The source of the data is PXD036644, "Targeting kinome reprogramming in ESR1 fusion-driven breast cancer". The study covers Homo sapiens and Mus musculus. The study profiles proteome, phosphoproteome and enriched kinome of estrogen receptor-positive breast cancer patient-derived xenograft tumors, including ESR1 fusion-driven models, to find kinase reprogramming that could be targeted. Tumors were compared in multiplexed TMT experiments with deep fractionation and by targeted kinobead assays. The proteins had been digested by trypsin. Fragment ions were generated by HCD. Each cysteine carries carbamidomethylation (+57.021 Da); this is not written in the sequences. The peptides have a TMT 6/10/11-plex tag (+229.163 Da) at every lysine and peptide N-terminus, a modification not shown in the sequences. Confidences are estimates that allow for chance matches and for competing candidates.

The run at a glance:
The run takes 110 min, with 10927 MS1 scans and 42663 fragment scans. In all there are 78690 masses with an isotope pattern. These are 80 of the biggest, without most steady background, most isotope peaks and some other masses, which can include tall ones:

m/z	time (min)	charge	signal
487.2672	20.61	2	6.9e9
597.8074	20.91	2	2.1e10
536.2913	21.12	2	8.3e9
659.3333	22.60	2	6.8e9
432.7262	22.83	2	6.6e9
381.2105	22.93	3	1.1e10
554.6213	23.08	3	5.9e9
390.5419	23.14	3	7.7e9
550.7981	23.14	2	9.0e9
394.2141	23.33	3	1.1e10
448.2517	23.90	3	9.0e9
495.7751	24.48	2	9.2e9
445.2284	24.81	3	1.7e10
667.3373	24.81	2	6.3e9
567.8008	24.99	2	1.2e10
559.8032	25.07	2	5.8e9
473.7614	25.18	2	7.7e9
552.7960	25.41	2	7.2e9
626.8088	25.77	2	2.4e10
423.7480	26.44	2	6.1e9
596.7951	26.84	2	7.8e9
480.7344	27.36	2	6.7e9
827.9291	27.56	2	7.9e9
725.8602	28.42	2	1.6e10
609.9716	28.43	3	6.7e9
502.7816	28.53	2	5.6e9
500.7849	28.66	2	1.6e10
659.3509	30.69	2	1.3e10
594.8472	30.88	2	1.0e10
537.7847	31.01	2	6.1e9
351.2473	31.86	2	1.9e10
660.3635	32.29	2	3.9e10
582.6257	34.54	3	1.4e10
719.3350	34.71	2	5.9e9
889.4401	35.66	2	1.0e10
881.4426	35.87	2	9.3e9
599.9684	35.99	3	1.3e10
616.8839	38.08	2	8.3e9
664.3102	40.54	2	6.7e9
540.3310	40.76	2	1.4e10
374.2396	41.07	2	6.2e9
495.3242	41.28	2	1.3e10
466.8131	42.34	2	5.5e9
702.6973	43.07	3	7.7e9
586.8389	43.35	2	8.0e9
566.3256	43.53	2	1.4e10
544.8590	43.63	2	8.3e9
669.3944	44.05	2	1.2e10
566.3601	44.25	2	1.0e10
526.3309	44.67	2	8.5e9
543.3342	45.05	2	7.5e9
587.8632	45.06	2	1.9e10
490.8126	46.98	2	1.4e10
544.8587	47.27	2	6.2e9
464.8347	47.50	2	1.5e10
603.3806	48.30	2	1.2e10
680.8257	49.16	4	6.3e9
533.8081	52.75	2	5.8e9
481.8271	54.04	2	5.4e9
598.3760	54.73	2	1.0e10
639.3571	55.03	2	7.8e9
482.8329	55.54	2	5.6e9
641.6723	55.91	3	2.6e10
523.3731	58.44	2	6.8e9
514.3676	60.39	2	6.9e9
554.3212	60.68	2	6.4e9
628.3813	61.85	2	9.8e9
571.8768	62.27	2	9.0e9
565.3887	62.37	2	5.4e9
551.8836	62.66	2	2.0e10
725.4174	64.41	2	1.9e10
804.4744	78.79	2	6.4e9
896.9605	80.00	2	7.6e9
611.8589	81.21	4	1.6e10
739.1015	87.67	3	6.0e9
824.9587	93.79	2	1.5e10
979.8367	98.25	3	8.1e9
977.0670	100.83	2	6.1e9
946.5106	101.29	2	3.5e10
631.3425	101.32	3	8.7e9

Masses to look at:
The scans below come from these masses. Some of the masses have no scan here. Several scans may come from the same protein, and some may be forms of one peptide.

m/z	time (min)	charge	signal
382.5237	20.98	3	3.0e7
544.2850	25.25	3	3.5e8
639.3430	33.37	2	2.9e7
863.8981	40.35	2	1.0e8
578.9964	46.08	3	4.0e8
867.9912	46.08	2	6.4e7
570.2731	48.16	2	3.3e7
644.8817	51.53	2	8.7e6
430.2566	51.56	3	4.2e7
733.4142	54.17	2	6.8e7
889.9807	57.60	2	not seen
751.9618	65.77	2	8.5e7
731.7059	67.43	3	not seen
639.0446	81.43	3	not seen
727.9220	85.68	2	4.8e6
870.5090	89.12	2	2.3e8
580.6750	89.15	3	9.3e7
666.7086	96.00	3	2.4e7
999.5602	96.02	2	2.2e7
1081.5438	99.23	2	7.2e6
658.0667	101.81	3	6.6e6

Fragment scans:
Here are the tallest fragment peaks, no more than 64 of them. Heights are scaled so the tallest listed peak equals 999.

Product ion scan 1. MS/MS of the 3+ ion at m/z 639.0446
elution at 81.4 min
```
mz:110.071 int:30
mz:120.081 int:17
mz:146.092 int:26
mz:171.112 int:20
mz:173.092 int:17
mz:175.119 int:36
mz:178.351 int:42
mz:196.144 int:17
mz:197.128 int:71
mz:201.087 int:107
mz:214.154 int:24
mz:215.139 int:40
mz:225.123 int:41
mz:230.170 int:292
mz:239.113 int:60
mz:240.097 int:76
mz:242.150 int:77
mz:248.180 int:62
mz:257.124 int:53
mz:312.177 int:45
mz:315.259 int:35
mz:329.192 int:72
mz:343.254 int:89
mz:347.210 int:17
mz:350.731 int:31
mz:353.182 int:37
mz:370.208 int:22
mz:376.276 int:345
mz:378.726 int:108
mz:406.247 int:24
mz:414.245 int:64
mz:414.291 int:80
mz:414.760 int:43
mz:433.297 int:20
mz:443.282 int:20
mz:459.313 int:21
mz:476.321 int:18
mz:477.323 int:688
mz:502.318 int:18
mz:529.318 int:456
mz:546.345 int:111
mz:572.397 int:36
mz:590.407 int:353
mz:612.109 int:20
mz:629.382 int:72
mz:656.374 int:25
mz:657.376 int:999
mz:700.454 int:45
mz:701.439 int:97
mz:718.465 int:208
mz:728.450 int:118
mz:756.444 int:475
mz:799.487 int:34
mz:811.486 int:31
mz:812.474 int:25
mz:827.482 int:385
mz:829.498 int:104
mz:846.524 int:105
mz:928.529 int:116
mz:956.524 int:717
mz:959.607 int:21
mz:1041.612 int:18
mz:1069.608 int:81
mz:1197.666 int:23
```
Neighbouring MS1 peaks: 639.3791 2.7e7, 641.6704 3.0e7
Proposed sequence: LADQVAEIQQLTK
Estimated probability: 0.99
Runners-up: none in contention
Source protein: Rho guanine nucleotide exchange factor 10-like protein (ARHGEF10L, Q9HCE6)
Ion assignments:
171.112  internal VA
173.092  internal AE-CO
197.128  internal LT-H2O
201.087  internal AE
214.154  internal IQ-CO
215.139  internal LT
230.170  tag ion
242.150  internal IQ
257.124  internal QQ
315.259  a1
343.254  b1
350.731  y4-H2O++
370.208  internal IQQ
376.276  y1
414.291  b2
414.760  y5-H2O++
459.313  y2-H2O
477.323  y2
529.318  b3
572.397  y3-H2O
590.407  y3
629.382  a4
657.376  b4
700.454  y4-H2O
701.439  y4-NH3
718.465  y4
728.450  a5
756.444  b5
799.487  a6
827.482  b6
829.498  y5-NH3
846.524  y5
928.529  a7
956.524  b7
959.607  y6
1041.612  a8
1069.608  b8
1197.666  b9

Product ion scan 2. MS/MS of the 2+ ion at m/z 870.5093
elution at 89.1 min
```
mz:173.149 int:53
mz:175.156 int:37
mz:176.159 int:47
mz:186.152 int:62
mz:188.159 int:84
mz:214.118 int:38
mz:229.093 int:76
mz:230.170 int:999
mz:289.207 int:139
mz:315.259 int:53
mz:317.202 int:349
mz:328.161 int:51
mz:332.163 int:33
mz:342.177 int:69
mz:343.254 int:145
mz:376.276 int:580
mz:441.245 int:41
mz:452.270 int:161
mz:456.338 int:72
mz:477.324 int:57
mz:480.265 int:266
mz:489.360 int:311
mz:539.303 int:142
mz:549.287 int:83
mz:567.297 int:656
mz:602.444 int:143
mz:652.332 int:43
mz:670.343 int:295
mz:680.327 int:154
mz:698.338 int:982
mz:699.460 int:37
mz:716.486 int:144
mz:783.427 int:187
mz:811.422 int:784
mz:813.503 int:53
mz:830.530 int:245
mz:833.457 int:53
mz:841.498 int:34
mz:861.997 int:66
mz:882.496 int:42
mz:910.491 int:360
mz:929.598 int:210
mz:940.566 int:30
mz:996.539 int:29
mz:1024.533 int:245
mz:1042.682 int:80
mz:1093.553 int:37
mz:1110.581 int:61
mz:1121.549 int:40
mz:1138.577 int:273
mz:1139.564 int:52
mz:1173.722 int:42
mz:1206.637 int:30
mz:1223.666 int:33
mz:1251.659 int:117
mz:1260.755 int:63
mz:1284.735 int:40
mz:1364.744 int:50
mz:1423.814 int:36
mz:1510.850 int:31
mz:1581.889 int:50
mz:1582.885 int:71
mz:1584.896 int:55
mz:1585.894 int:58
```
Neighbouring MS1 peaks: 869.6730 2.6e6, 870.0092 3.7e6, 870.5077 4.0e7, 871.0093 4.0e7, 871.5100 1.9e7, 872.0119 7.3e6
Proposed sequence: SYSMIVNNLLK
Estimated probability: 0.99
Runners-up: none in contention
Source protein: Calcyclin-binding protein (CACYBP, Q9HB71)
Ion assignments:
214.118  internal VN
229.093  internal NN
230.170  tag ion
289.207  a1
317.202  b1
328.161  internal VNN
332.163  internal SMI
342.177  internal NNL
376.276  y1
441.245  internal IVNN
452.270  a2
480.265  b2
489.360  y2
539.303  a3
549.287  b3-H2O
567.297  b3
602.444  y3
670.343  a4
680.327  b4-H2O
698.338  b4
699.460  y4-NH3
716.486  y4
783.427  a5
811.422  b5
813.503  y5-NH3
830.530  y5
861.997  prec-NH3++
882.496  a6
910.491  b6
929.598  y6
996.539  a7
1024.533  b7
1042.682  y7
1110.581  a8
1121.549  b8-NH3
1138.577  b8
1173.722  y8
1223.666  a9
1251.659  b9
1260.755  y9
1364.744  b10
1423.814  y10

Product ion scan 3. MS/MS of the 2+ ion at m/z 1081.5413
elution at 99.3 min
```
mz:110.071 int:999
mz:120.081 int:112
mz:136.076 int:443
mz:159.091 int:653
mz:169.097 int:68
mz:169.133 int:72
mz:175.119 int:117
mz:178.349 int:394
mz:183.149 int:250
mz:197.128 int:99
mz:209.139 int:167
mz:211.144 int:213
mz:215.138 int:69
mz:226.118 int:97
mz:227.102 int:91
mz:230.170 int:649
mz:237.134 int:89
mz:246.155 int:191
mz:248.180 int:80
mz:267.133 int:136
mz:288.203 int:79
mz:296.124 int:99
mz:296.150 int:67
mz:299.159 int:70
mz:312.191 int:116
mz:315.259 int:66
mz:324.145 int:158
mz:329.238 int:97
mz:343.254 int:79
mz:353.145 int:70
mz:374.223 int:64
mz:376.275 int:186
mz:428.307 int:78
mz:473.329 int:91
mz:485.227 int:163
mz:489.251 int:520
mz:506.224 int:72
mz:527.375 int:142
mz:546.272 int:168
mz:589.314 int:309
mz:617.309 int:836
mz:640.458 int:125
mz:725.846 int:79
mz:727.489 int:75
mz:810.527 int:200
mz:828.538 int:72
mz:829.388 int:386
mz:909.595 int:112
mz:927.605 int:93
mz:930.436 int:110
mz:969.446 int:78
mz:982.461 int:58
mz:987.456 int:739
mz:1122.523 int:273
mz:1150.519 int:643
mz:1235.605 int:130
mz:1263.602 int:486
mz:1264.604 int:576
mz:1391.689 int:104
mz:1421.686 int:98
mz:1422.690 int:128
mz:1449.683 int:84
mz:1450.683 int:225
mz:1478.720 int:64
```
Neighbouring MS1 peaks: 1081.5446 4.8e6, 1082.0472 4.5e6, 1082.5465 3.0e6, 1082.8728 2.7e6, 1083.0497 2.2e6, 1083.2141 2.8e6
Proposed sequence: GSDGAPDTGYLWHVPLTF
Estimated probability: 0.99
Runners-up: none in contention
Source protein: Endoplasmic reticulum aminopeptidase 1 (ERAP1, Q9NZ08)
Ion assignments:
110.071  immonium H
120.081  immonium F
136.076  immonium Y
159.091  immonium W
169.097  internal AP
169.133  internal VP-CO
183.149  internal PL-CO
197.128  internal VP
209.139  internal HV-CO
211.144  internal PL
215.138  internal LT
226.118  internal GAP
230.170  tag ion
237.134  internal HV
267.133  y2
296.150  internal WH-CO
312.191  internal PLT
324.145  internal WH
374.223  b2
489.251  b3
546.272  b4
589.314  a5
617.309  b5
829.388  b7
930.436  b8
969.446  b9-H2O
987.456  b9
1122.523  a10
1150.519  b10
1235.605  a11
1263.602  b11
1264.604  b11 isotope
1421.686  a12
1422.690  a12 isotope
1449.683  b12

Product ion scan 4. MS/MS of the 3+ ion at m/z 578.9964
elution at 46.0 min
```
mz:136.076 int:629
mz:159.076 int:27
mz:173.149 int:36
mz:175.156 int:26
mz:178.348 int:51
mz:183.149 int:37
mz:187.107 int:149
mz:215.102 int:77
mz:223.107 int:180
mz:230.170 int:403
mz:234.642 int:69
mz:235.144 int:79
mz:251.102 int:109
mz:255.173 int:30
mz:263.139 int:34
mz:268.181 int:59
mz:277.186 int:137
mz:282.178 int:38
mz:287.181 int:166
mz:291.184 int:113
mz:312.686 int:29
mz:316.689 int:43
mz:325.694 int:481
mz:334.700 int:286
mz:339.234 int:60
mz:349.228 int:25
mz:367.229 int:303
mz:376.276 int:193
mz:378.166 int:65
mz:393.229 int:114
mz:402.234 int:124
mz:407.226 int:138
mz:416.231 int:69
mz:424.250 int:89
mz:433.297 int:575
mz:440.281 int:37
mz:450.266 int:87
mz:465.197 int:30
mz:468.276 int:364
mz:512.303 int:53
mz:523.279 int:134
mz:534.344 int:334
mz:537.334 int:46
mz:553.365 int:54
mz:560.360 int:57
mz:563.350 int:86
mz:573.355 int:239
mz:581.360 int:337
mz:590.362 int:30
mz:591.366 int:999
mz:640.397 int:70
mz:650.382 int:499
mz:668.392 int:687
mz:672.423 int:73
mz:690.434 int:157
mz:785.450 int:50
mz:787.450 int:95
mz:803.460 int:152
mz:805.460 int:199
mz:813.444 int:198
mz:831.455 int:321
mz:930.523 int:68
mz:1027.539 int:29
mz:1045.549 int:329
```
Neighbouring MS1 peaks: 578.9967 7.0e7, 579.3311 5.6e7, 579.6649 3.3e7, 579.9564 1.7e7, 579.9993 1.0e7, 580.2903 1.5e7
Proposed sequence: HTLSYVDVGTGK
Estimated probability: 0.99
Runners-up: none in contention
Source protein: Succinate dehydrogenase [ubiquinone] flavoprotein subunit, mitochondrial (SDHA, P31040)
Ion assignments:
136.076  immonium Y
159.076  internal GT
187.107  internal VD-CO
215.102  internal VD
223.107  internal SY-CO
230.170  tag ion
234.642  b2++
235.144  internal YV-CO
251.102  internal SY
263.139  internal YV
282.178  b3-H2O++
287.181  y4-H2O++
291.184  b3++
325.694  b4-H2O++
334.700  b4++
339.234  a1
367.229  b1
376.276  y1
378.166  internal YVD
407.226  b5-H2O++
416.231  b5++
433.297  y2
440.281  a2
450.266  b2-H2O
465.197  internal SYVD
468.276  b2
523.279  b7++
534.344  y3
553.365  a3
563.350  b3-H2O
573.355  y4-H2O
581.360  b3
591.366  y4
640.397  a4
650.382  b4-H2O
668.392  b4
672.423  y5-H2O
690.434  y5
787.450  y6-H2O
803.460  a5
805.460  y6
813.444  b5-H2O
831.455  b5
930.523  b6
1027.539  b7-H2O
1045.549  b7

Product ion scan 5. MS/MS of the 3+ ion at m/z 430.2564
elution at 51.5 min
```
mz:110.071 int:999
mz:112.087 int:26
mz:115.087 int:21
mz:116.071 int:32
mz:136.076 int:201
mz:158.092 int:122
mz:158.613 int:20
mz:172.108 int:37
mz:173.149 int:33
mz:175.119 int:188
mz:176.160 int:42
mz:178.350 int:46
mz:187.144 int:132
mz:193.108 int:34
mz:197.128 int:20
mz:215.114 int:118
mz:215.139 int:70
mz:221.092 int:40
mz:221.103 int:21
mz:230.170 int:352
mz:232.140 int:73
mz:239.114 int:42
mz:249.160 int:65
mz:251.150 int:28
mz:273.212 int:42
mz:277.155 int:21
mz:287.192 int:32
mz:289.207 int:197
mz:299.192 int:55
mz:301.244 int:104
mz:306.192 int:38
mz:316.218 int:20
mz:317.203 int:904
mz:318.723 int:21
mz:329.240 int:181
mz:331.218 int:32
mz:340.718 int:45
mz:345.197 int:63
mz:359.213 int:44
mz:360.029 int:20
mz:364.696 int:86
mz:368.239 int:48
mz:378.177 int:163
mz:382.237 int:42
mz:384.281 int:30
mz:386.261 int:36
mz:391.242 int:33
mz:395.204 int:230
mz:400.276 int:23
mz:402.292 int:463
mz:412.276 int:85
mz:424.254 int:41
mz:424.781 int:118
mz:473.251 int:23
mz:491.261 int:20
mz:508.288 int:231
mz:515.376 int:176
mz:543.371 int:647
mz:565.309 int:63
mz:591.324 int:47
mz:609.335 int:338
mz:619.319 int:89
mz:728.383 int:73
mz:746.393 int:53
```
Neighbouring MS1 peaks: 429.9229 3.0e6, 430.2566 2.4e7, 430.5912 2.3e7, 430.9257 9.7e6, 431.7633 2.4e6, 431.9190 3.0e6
Proposed sequence: SLLHTLYGR
Estimated probability: 0.99
Runners-up: none in contention
Source protein: Succinate dehydrogenase [ubiquinone] flavoprotein subunit, mitochondrial (SDHA, P31040)
Ion assignments:
110.071  immonium H
112.087  immonium R-NH3
136.076  immonium Y
158.092  y1-NH3
175.119  y1
187.144  internal TL-CO
197.128  internal TL-H2O
215.114  y2-NH3
215.139  internal TL
221.092  internal YG
221.103  internal HT-H2O
230.170  tag ion
232.140  y2
239.114  internal HT
249.160  internal LY-CO
251.150  internal LH
277.155  internal LY
289.207  a1
317.203  b1
340.718  b4++
364.696  y6-H2O++
378.177  y3-NH3
382.237  b5-H2O++
391.242  b5++
395.204  y3
402.292  a2
412.276  b2-H2O
424.254  prec-H2O+++
491.261  y4-NH3
508.288  y4
515.376  a3
543.371  b3
591.324  y5-H2O
609.335  y5
728.383  y6-H2O
746.393  y6

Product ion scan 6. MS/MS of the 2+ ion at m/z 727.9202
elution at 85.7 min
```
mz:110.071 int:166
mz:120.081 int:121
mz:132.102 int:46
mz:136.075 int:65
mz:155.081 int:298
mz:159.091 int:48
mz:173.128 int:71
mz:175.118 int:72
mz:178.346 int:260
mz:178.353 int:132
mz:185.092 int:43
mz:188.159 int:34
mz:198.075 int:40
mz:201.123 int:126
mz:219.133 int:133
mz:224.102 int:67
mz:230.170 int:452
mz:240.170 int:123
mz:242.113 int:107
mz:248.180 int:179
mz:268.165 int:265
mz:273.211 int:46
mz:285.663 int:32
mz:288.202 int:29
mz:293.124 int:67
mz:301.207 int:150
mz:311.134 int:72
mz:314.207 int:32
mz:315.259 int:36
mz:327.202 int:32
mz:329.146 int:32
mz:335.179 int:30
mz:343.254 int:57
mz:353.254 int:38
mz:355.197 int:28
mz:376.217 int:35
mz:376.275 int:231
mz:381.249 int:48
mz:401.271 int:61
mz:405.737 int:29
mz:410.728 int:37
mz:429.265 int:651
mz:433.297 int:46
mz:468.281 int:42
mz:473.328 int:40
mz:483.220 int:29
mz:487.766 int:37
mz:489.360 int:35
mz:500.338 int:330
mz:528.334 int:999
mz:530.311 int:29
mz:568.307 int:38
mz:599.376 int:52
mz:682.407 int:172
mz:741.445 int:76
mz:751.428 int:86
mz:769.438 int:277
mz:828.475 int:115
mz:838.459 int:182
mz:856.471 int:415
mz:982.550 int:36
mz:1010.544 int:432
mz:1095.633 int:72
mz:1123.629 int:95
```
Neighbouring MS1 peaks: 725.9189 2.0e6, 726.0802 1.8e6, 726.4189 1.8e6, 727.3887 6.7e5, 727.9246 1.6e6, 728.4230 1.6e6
Proposed sequence: AQVPGSSPGLLSL
Estimated probability: 0.99
Runners-up: none in contention
Source protein: THO complex subunit 6 (THOC6, Q86W42)
Ion assignments:
132.102  y1
155.081  internal PG
185.092  internal SP
201.123  y2-H2O
219.133  y2
224.102  internal PGS-H2O
230.170  tag ion
242.113  internal PGS
268.165  internal PGL
273.211  a1
301.207  b1
314.207  y3-H2O
329.146  internal PGSS
355.197  internal SPGL
381.249  internal PGLL
401.271  a2
429.265  b2
468.281  internal PGLLS
483.220  internal PGSSPG
500.338  a3
528.334  b3
599.376  y6
682.407  b5
741.445  a6
751.428  b6-H2O
769.438  b6
828.475  a7
838.459  b7-H2O
856.471  b7
982.550  a9
1010.544  b9
1095.633  a10
1123.629  b10

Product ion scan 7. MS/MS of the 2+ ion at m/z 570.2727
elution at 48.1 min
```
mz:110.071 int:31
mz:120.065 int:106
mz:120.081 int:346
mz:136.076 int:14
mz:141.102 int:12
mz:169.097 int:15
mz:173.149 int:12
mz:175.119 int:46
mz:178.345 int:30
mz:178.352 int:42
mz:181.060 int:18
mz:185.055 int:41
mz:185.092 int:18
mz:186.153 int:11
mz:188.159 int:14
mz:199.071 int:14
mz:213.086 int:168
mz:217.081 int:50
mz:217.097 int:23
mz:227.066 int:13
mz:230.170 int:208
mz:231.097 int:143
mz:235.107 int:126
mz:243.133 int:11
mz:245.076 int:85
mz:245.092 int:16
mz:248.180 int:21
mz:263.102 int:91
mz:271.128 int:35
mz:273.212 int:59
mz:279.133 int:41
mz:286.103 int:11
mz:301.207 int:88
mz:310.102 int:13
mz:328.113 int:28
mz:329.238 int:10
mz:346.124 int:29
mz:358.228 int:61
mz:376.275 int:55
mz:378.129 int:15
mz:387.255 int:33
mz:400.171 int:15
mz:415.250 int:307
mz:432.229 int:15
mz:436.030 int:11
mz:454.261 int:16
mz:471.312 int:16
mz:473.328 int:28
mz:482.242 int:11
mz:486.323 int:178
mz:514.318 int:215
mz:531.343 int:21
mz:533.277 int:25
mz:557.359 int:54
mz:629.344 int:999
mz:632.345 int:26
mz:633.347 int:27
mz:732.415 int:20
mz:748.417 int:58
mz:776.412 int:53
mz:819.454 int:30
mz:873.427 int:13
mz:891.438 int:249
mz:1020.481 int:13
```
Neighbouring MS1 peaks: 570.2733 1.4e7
Proposed sequence: AGGVDFDET
Estimated probability: 0.99
Runners-up: none in contention
Source protein: Protein PAXX (PAXX, Q9BUH6)
Ion assignments:
120.065  y1
120.081  immonium F
217.081  internal DE-CO
227.066  internal DE-H2O
230.170  tag ion
231.097  y2-H2O
235.107  internal DF-CO
245.076  internal DE
263.102  internal DF
273.212  a1
301.207  b1
346.124  y3-H2O
358.228  b2
378.129  internal DFD
387.255  a3
415.250  b3
486.323  a4
514.318  b4
629.344  b5
748.417  a6
776.412  b6
873.427  b7-H2O
891.438  b7
1020.481  b8

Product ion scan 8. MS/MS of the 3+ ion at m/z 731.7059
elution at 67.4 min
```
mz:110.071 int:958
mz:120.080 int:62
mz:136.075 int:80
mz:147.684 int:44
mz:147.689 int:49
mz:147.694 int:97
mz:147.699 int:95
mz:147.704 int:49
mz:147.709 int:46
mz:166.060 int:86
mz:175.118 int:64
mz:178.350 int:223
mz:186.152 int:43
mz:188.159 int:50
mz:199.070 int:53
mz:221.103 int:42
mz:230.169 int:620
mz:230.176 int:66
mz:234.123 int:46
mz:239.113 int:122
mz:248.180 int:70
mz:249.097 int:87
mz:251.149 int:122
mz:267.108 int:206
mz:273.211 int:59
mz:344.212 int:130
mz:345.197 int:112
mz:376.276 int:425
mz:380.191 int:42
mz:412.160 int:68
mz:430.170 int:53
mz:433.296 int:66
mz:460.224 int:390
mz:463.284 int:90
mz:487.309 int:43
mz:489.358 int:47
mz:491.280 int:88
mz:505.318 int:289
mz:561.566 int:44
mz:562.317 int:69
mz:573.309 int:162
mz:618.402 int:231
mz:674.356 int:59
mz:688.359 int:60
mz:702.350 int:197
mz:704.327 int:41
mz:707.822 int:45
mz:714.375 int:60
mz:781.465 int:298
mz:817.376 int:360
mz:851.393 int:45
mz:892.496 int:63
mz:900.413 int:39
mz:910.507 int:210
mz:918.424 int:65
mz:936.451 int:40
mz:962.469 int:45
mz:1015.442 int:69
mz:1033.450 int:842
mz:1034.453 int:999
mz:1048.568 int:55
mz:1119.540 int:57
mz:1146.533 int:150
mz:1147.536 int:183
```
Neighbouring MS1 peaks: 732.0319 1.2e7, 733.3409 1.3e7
Proposed sequence: DDLEDTDIHEYLEK
Estimated probability: 0.99
Runners-up: none in contention
Source protein: GTPase IMAP family member 4 (Gimap4, Q99JY3, Mus musculus)
Ion assignments:
110.071  immonium H
136.075  immonium Y
230.169  tag ion
239.113  internal HE-CO
249.097  internal HE-H2O
251.149  internal IH
267.108  internal HE
345.197  b1
376.276  y1
380.191  internal IHE
412.160  internal HEY-H2O
430.170  internal HEY
460.224  b2
487.309  y2-H2O
505.318  y2
573.309  b3
618.402  y3
674.356  a4
702.350  b4
781.465  y4
817.376  b5
892.496  y5-H2O
900.413  b6-H2O
910.507  y5
918.424  b6
1015.442  b7-H2O
1033.450  b7
1034.453  b7 isotope
1146.533  b8
1147.536  b8 isotope

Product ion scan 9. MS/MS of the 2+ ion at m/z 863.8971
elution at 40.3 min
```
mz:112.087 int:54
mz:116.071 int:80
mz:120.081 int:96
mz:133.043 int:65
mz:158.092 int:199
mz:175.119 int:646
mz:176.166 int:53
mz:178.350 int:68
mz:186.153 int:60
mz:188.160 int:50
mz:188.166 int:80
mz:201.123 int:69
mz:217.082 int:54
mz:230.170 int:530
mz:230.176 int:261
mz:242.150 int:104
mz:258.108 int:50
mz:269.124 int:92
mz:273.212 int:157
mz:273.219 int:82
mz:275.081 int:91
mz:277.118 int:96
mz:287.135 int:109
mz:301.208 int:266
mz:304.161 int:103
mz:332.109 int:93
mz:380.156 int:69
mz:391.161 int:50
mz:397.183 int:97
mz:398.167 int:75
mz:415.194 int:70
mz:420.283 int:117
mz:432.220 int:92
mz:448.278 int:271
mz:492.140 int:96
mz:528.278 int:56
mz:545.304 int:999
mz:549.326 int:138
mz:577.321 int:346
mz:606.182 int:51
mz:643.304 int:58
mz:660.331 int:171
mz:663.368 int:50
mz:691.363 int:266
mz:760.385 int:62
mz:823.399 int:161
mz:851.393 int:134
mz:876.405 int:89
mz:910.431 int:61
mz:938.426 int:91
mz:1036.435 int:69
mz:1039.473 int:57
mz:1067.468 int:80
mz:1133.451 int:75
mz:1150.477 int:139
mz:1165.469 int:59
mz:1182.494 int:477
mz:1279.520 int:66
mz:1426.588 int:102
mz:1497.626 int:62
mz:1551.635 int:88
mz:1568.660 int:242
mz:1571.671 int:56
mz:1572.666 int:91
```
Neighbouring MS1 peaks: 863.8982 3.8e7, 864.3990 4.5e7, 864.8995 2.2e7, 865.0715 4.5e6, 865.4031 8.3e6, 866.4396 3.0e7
Proposed sequence: AFENCSEDLQER
Estimated probability: 0.99
Runners-up: none in contention
Source protein: Carbonyl reductase [NADPH] 3 (CBR3, O75828)
Ion assignments:
112.087  immonium R-NH3
120.081  immonium F
133.043  immonium C(cam)
158.092  y1-NH3
175.119  y1
217.082  internal SE
230.170  tag ion
242.150  internal LQ
258.108  internal QE
273.212  a1
275.081  internal NC
277.118  internal FE
287.135  y2-NH3
301.208  b1
304.161  y2
332.109  internal SED
391.161  internal FEN
415.194  y3-NH3
420.283  a2
432.220  y3
448.278  b2
492.140  internal CSED
528.278  y4-NH3
545.304  y4
549.326  a3
577.321  b3
643.304  y5-NH3
660.331  y5
663.368  a4
691.363  b4
823.399  a5
851.393  b5
876.405  y7
910.431  a6
938.426  b6
1036.435  y8
1039.473  a7
1067.468  b7
1133.451  y9-NH3
1150.477  y9
1165.469  b8-NH3
1182.494  b8
1279.520  y10
1426.588  y11

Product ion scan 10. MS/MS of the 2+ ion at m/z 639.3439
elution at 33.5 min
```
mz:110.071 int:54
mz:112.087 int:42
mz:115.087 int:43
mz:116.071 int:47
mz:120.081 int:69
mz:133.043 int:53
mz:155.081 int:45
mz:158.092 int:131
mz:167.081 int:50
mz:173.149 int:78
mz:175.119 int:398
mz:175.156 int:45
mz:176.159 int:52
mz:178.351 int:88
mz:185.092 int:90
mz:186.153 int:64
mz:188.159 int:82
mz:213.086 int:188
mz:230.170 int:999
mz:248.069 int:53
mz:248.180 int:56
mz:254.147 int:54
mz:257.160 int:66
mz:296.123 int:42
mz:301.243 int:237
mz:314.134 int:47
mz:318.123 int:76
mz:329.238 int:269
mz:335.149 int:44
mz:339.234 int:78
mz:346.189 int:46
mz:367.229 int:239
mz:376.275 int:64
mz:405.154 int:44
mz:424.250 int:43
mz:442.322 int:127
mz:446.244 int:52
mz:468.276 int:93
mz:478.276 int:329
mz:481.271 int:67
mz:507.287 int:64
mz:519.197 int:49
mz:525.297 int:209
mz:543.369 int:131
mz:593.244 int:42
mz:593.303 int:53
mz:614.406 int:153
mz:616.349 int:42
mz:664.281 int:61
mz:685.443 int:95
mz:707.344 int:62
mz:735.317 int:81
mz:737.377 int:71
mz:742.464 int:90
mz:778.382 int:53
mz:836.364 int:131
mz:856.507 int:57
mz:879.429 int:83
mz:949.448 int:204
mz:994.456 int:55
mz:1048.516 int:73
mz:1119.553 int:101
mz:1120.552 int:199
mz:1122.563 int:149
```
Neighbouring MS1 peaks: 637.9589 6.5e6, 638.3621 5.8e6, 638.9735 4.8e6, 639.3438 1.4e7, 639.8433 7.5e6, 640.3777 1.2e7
Proposed sequence: VLTAAGNSCR
Estimated probability: 0.99
Runners-up: none in contention
Source protein: THO complex subunit 6 (THOC6, Q86W42)
Ion assignments:
112.087  immonium R-NH3
133.043  immonium C(cam)
158.092  y1-NH3
175.119  y1
230.170  tag ion
301.243  a1
318.123  y2-NH3
329.238  b1
335.149  y2
405.154  y3-NH3
442.322  b2
519.197  y4-NH3
543.369  b3
593.244  y5
614.406  b4
664.281  y6
685.443  b5
735.317  y7
742.464  b6
836.364  y8
856.507  b7
949.448  y9

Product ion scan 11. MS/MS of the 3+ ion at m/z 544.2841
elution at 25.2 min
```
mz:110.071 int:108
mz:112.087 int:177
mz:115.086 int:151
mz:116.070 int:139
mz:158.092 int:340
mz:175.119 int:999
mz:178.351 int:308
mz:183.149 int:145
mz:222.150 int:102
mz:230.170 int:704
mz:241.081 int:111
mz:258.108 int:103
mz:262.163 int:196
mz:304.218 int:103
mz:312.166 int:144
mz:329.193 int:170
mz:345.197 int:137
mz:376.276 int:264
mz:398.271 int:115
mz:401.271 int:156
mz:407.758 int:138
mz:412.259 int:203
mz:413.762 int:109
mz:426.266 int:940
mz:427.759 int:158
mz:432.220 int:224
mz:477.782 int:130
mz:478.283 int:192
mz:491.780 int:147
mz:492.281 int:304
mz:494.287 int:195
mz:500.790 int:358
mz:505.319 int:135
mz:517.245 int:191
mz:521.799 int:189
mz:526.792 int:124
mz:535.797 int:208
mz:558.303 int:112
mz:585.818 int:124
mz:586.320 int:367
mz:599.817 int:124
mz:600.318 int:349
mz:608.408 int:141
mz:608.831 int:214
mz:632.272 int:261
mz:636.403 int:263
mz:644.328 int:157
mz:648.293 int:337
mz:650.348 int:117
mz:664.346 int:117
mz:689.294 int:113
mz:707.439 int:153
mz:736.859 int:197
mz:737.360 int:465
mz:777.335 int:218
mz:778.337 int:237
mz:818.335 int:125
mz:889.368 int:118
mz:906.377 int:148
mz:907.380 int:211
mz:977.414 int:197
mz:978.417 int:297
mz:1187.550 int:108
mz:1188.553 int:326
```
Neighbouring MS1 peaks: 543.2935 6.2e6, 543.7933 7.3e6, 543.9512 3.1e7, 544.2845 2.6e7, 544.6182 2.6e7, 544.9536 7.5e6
Proposed sequence: unassigned
Several fragments fit a peptide of similar m/z: GRPLAEESEQER (3+), giving y1 175.119, y3 432.220, y5 648.293, y6 777.335, y7 906.377, y8 977.414, y10 1187.550

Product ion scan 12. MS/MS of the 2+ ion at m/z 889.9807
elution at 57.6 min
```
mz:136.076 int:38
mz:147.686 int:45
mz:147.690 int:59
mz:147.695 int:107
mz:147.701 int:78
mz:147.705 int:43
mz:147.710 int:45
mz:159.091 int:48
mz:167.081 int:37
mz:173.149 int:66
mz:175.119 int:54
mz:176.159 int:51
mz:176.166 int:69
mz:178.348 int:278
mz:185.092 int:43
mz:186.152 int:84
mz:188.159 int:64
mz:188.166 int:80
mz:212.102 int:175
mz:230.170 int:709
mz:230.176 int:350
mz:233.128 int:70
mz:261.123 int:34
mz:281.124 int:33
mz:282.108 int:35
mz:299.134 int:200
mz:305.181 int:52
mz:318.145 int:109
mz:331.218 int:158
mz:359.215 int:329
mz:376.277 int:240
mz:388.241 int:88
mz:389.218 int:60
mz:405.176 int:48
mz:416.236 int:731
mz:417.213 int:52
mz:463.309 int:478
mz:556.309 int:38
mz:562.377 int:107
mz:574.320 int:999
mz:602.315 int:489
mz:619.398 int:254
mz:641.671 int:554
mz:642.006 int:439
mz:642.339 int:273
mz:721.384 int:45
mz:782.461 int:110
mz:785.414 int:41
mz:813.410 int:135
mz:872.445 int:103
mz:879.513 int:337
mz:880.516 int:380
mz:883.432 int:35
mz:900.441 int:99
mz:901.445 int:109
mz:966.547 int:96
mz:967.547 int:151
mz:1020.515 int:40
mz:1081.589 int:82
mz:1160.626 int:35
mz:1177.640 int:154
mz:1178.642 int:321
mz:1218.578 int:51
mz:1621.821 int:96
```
Proposed sequence: EGWPNSPYGVSK
Estimated probability: 0.90
Runners-up: none in contention
Source protein: Carbonyl reductase [NADPH] 3 (CBR3, O75828)
Ion assignments:
136.076  immonium Y
159.091  immonium W
167.081  internal SP-H2O
185.092  internal SP
212.102  internal PN
230.170  tag ion
233.128  internal PY-CO
261.123  internal PY
281.124  internal PNS-H2O
299.134  internal PNS
318.145  internal PYG
331.218  a1
359.215  b1
376.277  y1
388.241  a2
405.176  internal SPYG
416.236  b2
417.213  internal PYGV
463.309  y2
562.377  y3
574.320  a3
602.315  b3
619.398  y4
782.461  y5
785.414  a5
813.410  b5
872.445  a6
879.513  y6
880.516  y6 isotope
900.441  b6
901.445  b6 isotope
966.547  y7
1160.626  y9-NH3
1177.640  y9

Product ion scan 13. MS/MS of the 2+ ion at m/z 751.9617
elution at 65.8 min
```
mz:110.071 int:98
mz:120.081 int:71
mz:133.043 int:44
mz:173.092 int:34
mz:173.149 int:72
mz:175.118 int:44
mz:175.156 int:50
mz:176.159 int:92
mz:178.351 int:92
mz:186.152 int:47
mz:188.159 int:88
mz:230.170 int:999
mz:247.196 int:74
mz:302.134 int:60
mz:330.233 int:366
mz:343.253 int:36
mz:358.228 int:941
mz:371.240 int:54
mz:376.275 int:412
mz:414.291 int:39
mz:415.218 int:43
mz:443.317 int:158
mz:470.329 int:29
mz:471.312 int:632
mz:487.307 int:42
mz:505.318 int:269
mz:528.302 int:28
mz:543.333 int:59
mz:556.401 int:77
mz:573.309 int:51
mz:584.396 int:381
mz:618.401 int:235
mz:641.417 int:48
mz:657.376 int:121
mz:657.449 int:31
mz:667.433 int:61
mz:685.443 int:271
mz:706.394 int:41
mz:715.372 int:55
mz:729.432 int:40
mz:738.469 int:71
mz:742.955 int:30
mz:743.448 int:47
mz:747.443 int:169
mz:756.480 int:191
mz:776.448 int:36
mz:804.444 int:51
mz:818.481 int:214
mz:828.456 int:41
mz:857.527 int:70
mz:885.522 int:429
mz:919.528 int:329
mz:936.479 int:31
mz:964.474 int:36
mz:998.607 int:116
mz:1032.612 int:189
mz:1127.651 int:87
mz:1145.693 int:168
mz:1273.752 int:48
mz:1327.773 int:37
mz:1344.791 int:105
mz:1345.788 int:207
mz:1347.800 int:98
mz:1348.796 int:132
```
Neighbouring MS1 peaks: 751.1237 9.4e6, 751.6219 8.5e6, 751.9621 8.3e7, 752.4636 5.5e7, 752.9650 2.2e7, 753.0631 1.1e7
Proposed sequence: QTILAELEK
Estimated probability: 0.60
Runners-up: QITLAEELK (0.15); anything else (0.25)
Ion assignments, assuming the first:
230.170  tag ion
330.233  a1
358.228  b1
376.275  y1
487.307  y2-H2O
505.318  y2
618.401  y3
657.449  a4
667.433  b4-H2O
685.443  b4
729.432  y4-H2O
738.469  b5-H2O
742.955  prec-H2O++
743.448  prec-NH3++
747.443  y4
756.480  b5
818.481  y5
857.527  a6
885.522  b6
998.607  b7
1127.651  b8
1145.693  y8
Probable co-eluting peptide: LAENFCVCHLATGDM[+15.9949]LR (3+), giving y1 175.118, b2 414.291, b3 543.333, b4 657.376, b5 804.444, b6 964.474

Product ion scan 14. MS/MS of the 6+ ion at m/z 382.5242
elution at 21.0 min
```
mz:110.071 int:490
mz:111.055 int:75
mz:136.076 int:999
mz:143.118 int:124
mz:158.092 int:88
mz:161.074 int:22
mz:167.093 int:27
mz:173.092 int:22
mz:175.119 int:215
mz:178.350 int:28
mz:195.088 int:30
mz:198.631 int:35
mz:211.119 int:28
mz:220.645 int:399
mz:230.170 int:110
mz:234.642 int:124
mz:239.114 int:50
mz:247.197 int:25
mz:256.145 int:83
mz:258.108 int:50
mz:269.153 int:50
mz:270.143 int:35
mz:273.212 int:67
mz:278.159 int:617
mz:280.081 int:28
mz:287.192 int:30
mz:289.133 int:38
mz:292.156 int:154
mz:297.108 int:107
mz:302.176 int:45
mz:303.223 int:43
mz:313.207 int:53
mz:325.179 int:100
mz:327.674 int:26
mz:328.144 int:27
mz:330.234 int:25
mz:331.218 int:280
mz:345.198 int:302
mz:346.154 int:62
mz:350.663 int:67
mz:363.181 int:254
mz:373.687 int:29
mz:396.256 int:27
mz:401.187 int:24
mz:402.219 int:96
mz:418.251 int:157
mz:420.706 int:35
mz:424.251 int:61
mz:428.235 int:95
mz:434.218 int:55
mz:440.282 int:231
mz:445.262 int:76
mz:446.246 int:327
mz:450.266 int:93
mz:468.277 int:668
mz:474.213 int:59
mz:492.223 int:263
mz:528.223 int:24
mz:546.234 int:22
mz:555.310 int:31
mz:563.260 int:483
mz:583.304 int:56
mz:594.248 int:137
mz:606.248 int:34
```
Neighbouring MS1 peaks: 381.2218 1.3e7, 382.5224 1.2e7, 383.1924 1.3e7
Proposed sequence: none found

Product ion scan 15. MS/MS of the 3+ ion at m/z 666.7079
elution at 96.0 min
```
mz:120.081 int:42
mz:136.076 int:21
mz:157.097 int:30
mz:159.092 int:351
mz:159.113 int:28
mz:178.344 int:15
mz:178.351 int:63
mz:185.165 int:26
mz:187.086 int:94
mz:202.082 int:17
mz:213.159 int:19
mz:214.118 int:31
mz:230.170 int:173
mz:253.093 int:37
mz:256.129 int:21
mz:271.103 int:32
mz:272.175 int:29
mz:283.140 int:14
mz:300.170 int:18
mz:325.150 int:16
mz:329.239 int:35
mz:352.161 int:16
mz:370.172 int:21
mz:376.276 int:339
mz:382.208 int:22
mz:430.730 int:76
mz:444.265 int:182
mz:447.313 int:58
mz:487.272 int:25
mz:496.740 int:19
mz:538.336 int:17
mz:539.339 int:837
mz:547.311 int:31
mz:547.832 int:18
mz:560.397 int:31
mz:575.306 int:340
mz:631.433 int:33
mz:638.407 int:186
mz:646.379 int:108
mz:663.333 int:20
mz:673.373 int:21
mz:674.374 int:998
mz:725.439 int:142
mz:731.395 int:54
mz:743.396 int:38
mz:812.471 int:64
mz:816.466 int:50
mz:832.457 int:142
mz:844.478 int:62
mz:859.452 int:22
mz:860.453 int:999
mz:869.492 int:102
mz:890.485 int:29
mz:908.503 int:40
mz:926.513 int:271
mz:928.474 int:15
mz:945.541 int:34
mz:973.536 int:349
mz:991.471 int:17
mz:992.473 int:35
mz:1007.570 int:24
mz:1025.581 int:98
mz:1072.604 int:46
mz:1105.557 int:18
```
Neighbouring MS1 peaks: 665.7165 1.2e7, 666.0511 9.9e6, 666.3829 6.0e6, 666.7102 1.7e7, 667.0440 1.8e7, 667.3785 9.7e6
Proposed sequence: VDMVWIVGGSSVYK
Estimated probability: 0.99
Runners-up: none in contention
Source protein: Dihydrofolate reductase (DHFR, P00374)
Ion assignments:
136.076  immonium Y
157.097  internal VG
159.092  immonium W
185.165  internal IV-CO
202.082  internal GGS
213.159  internal IV
214.118  internal VGG
230.170  tag ion
272.175  internal WI-CO
300.170  internal WI
329.239  b1
376.276  y1
444.265  b2
539.339  y2
547.311  a3
575.306  b3
638.407  y3
646.379  a4
674.374  b4
725.439  y4
812.471  y5
832.457  a5
860.453  b5
869.492  y6
908.503  y7-H2O
926.513  y7
945.541  a6
973.536  b6
1007.570  y8-H2O
1025.581  y8
1072.604  b7
Probable co-eluting peptide: TAM[+15.9949]NVNDLFLAIAK (3+), giving y2 447.313, y3 560.397, y4 631.433, b4 663.333, b7 991.471

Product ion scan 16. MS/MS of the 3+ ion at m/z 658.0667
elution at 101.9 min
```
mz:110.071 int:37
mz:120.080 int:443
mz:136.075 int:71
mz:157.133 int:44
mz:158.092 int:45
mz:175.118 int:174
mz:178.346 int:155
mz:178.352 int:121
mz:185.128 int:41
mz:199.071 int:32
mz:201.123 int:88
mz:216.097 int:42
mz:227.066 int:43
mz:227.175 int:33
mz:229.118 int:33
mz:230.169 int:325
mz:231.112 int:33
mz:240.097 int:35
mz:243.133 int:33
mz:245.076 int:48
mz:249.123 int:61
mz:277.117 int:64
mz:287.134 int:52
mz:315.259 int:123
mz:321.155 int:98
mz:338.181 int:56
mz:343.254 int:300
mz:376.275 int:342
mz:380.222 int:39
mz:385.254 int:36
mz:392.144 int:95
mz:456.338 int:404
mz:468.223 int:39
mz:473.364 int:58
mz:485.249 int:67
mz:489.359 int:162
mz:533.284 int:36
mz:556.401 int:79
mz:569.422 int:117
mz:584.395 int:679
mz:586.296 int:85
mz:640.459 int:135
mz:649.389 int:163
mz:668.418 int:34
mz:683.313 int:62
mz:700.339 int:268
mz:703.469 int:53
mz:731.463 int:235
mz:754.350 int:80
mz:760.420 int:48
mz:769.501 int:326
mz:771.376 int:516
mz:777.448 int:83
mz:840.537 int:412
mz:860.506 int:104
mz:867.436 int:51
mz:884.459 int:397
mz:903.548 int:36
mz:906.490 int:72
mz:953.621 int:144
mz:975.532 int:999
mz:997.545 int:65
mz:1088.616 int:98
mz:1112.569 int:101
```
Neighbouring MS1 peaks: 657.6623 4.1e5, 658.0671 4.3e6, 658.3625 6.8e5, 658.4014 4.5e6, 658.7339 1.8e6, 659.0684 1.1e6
Proposed sequence: LLLAEALLEQCLK
Estimated probability: 0.99
Runners-up: none in contention
Source protein: Tetratricopeptide repeat protein 7A (TTC7A, Q9ULT0)
Ion assignments:
230.169  tag ion
315.259  a1
343.254  b1
376.275  y1
456.338  b2
489.359  y2
569.422  b3
640.459  b4
649.389  y3
760.420  y4-NH3
769.501  b5
777.448  y4
840.537  b6
906.490  y5
953.621  b7

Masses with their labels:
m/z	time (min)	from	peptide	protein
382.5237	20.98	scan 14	unassigned	-
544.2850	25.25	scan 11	unassigned	-
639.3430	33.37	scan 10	VLTAAGNSCR	THOC6
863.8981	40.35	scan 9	AFENCSEDLQER	CBR3
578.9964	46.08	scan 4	HTLSYVDVGTGK	SDHA
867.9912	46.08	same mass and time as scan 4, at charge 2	HTLSYVDVGTGK	SDHA
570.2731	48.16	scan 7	AGGVDFDET	PAXX
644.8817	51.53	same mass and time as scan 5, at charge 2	SLLHTLYGR	SDHA
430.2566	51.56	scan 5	SLLHTLYGR	SDHA
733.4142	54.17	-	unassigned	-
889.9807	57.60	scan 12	EGWPNSPYGVSK	CBR3
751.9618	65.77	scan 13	QTILAELEK (uncertain)	-
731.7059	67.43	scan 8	DDLEDTDIHEYLEK	Gimap4
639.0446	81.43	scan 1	LADQVAEIQQLTK	ARHGEF10L
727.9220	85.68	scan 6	AQVPGSSPGLLSL	THOC6
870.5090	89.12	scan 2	SYSMIVNNLLK	CACYBP
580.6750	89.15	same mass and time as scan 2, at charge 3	SYSMIVNNLLK	CACYBP
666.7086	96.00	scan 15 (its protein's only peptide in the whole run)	VDMVWIVGGSSVYK	DHFR (rests on one peptide)
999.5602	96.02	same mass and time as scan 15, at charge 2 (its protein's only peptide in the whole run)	VDMVWIVGGSSVYK	DHFR (rests on one peptide)
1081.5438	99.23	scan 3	GSDGAPDTGYLWHVPLTF	ERAP1
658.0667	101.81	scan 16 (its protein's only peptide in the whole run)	LLLAEALLEQCLK	TTC7A (rests on one peptide)

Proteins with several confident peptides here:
- Scans 4 and 5: 2 peptides of Succinate dehydrogenase [ubiquinone] flavoprotein subunit, mitochondrial (SDHA, P31040). These scans cover residues 199-207 and 625-636 of its 664 residues.
- Scans 6 and 10: 2 peptides of THO complex subunit 6 (THOC6, Q86W42). These scans cover residues 291-303 and 316-325 of its 341 residues.
- Scans 9 and 12: 2 peptides of Carbonyl reductase [NADPH] 3 (CBR3, O75828). These scans cover residues 146-157 and 187-198 of its 277 residues.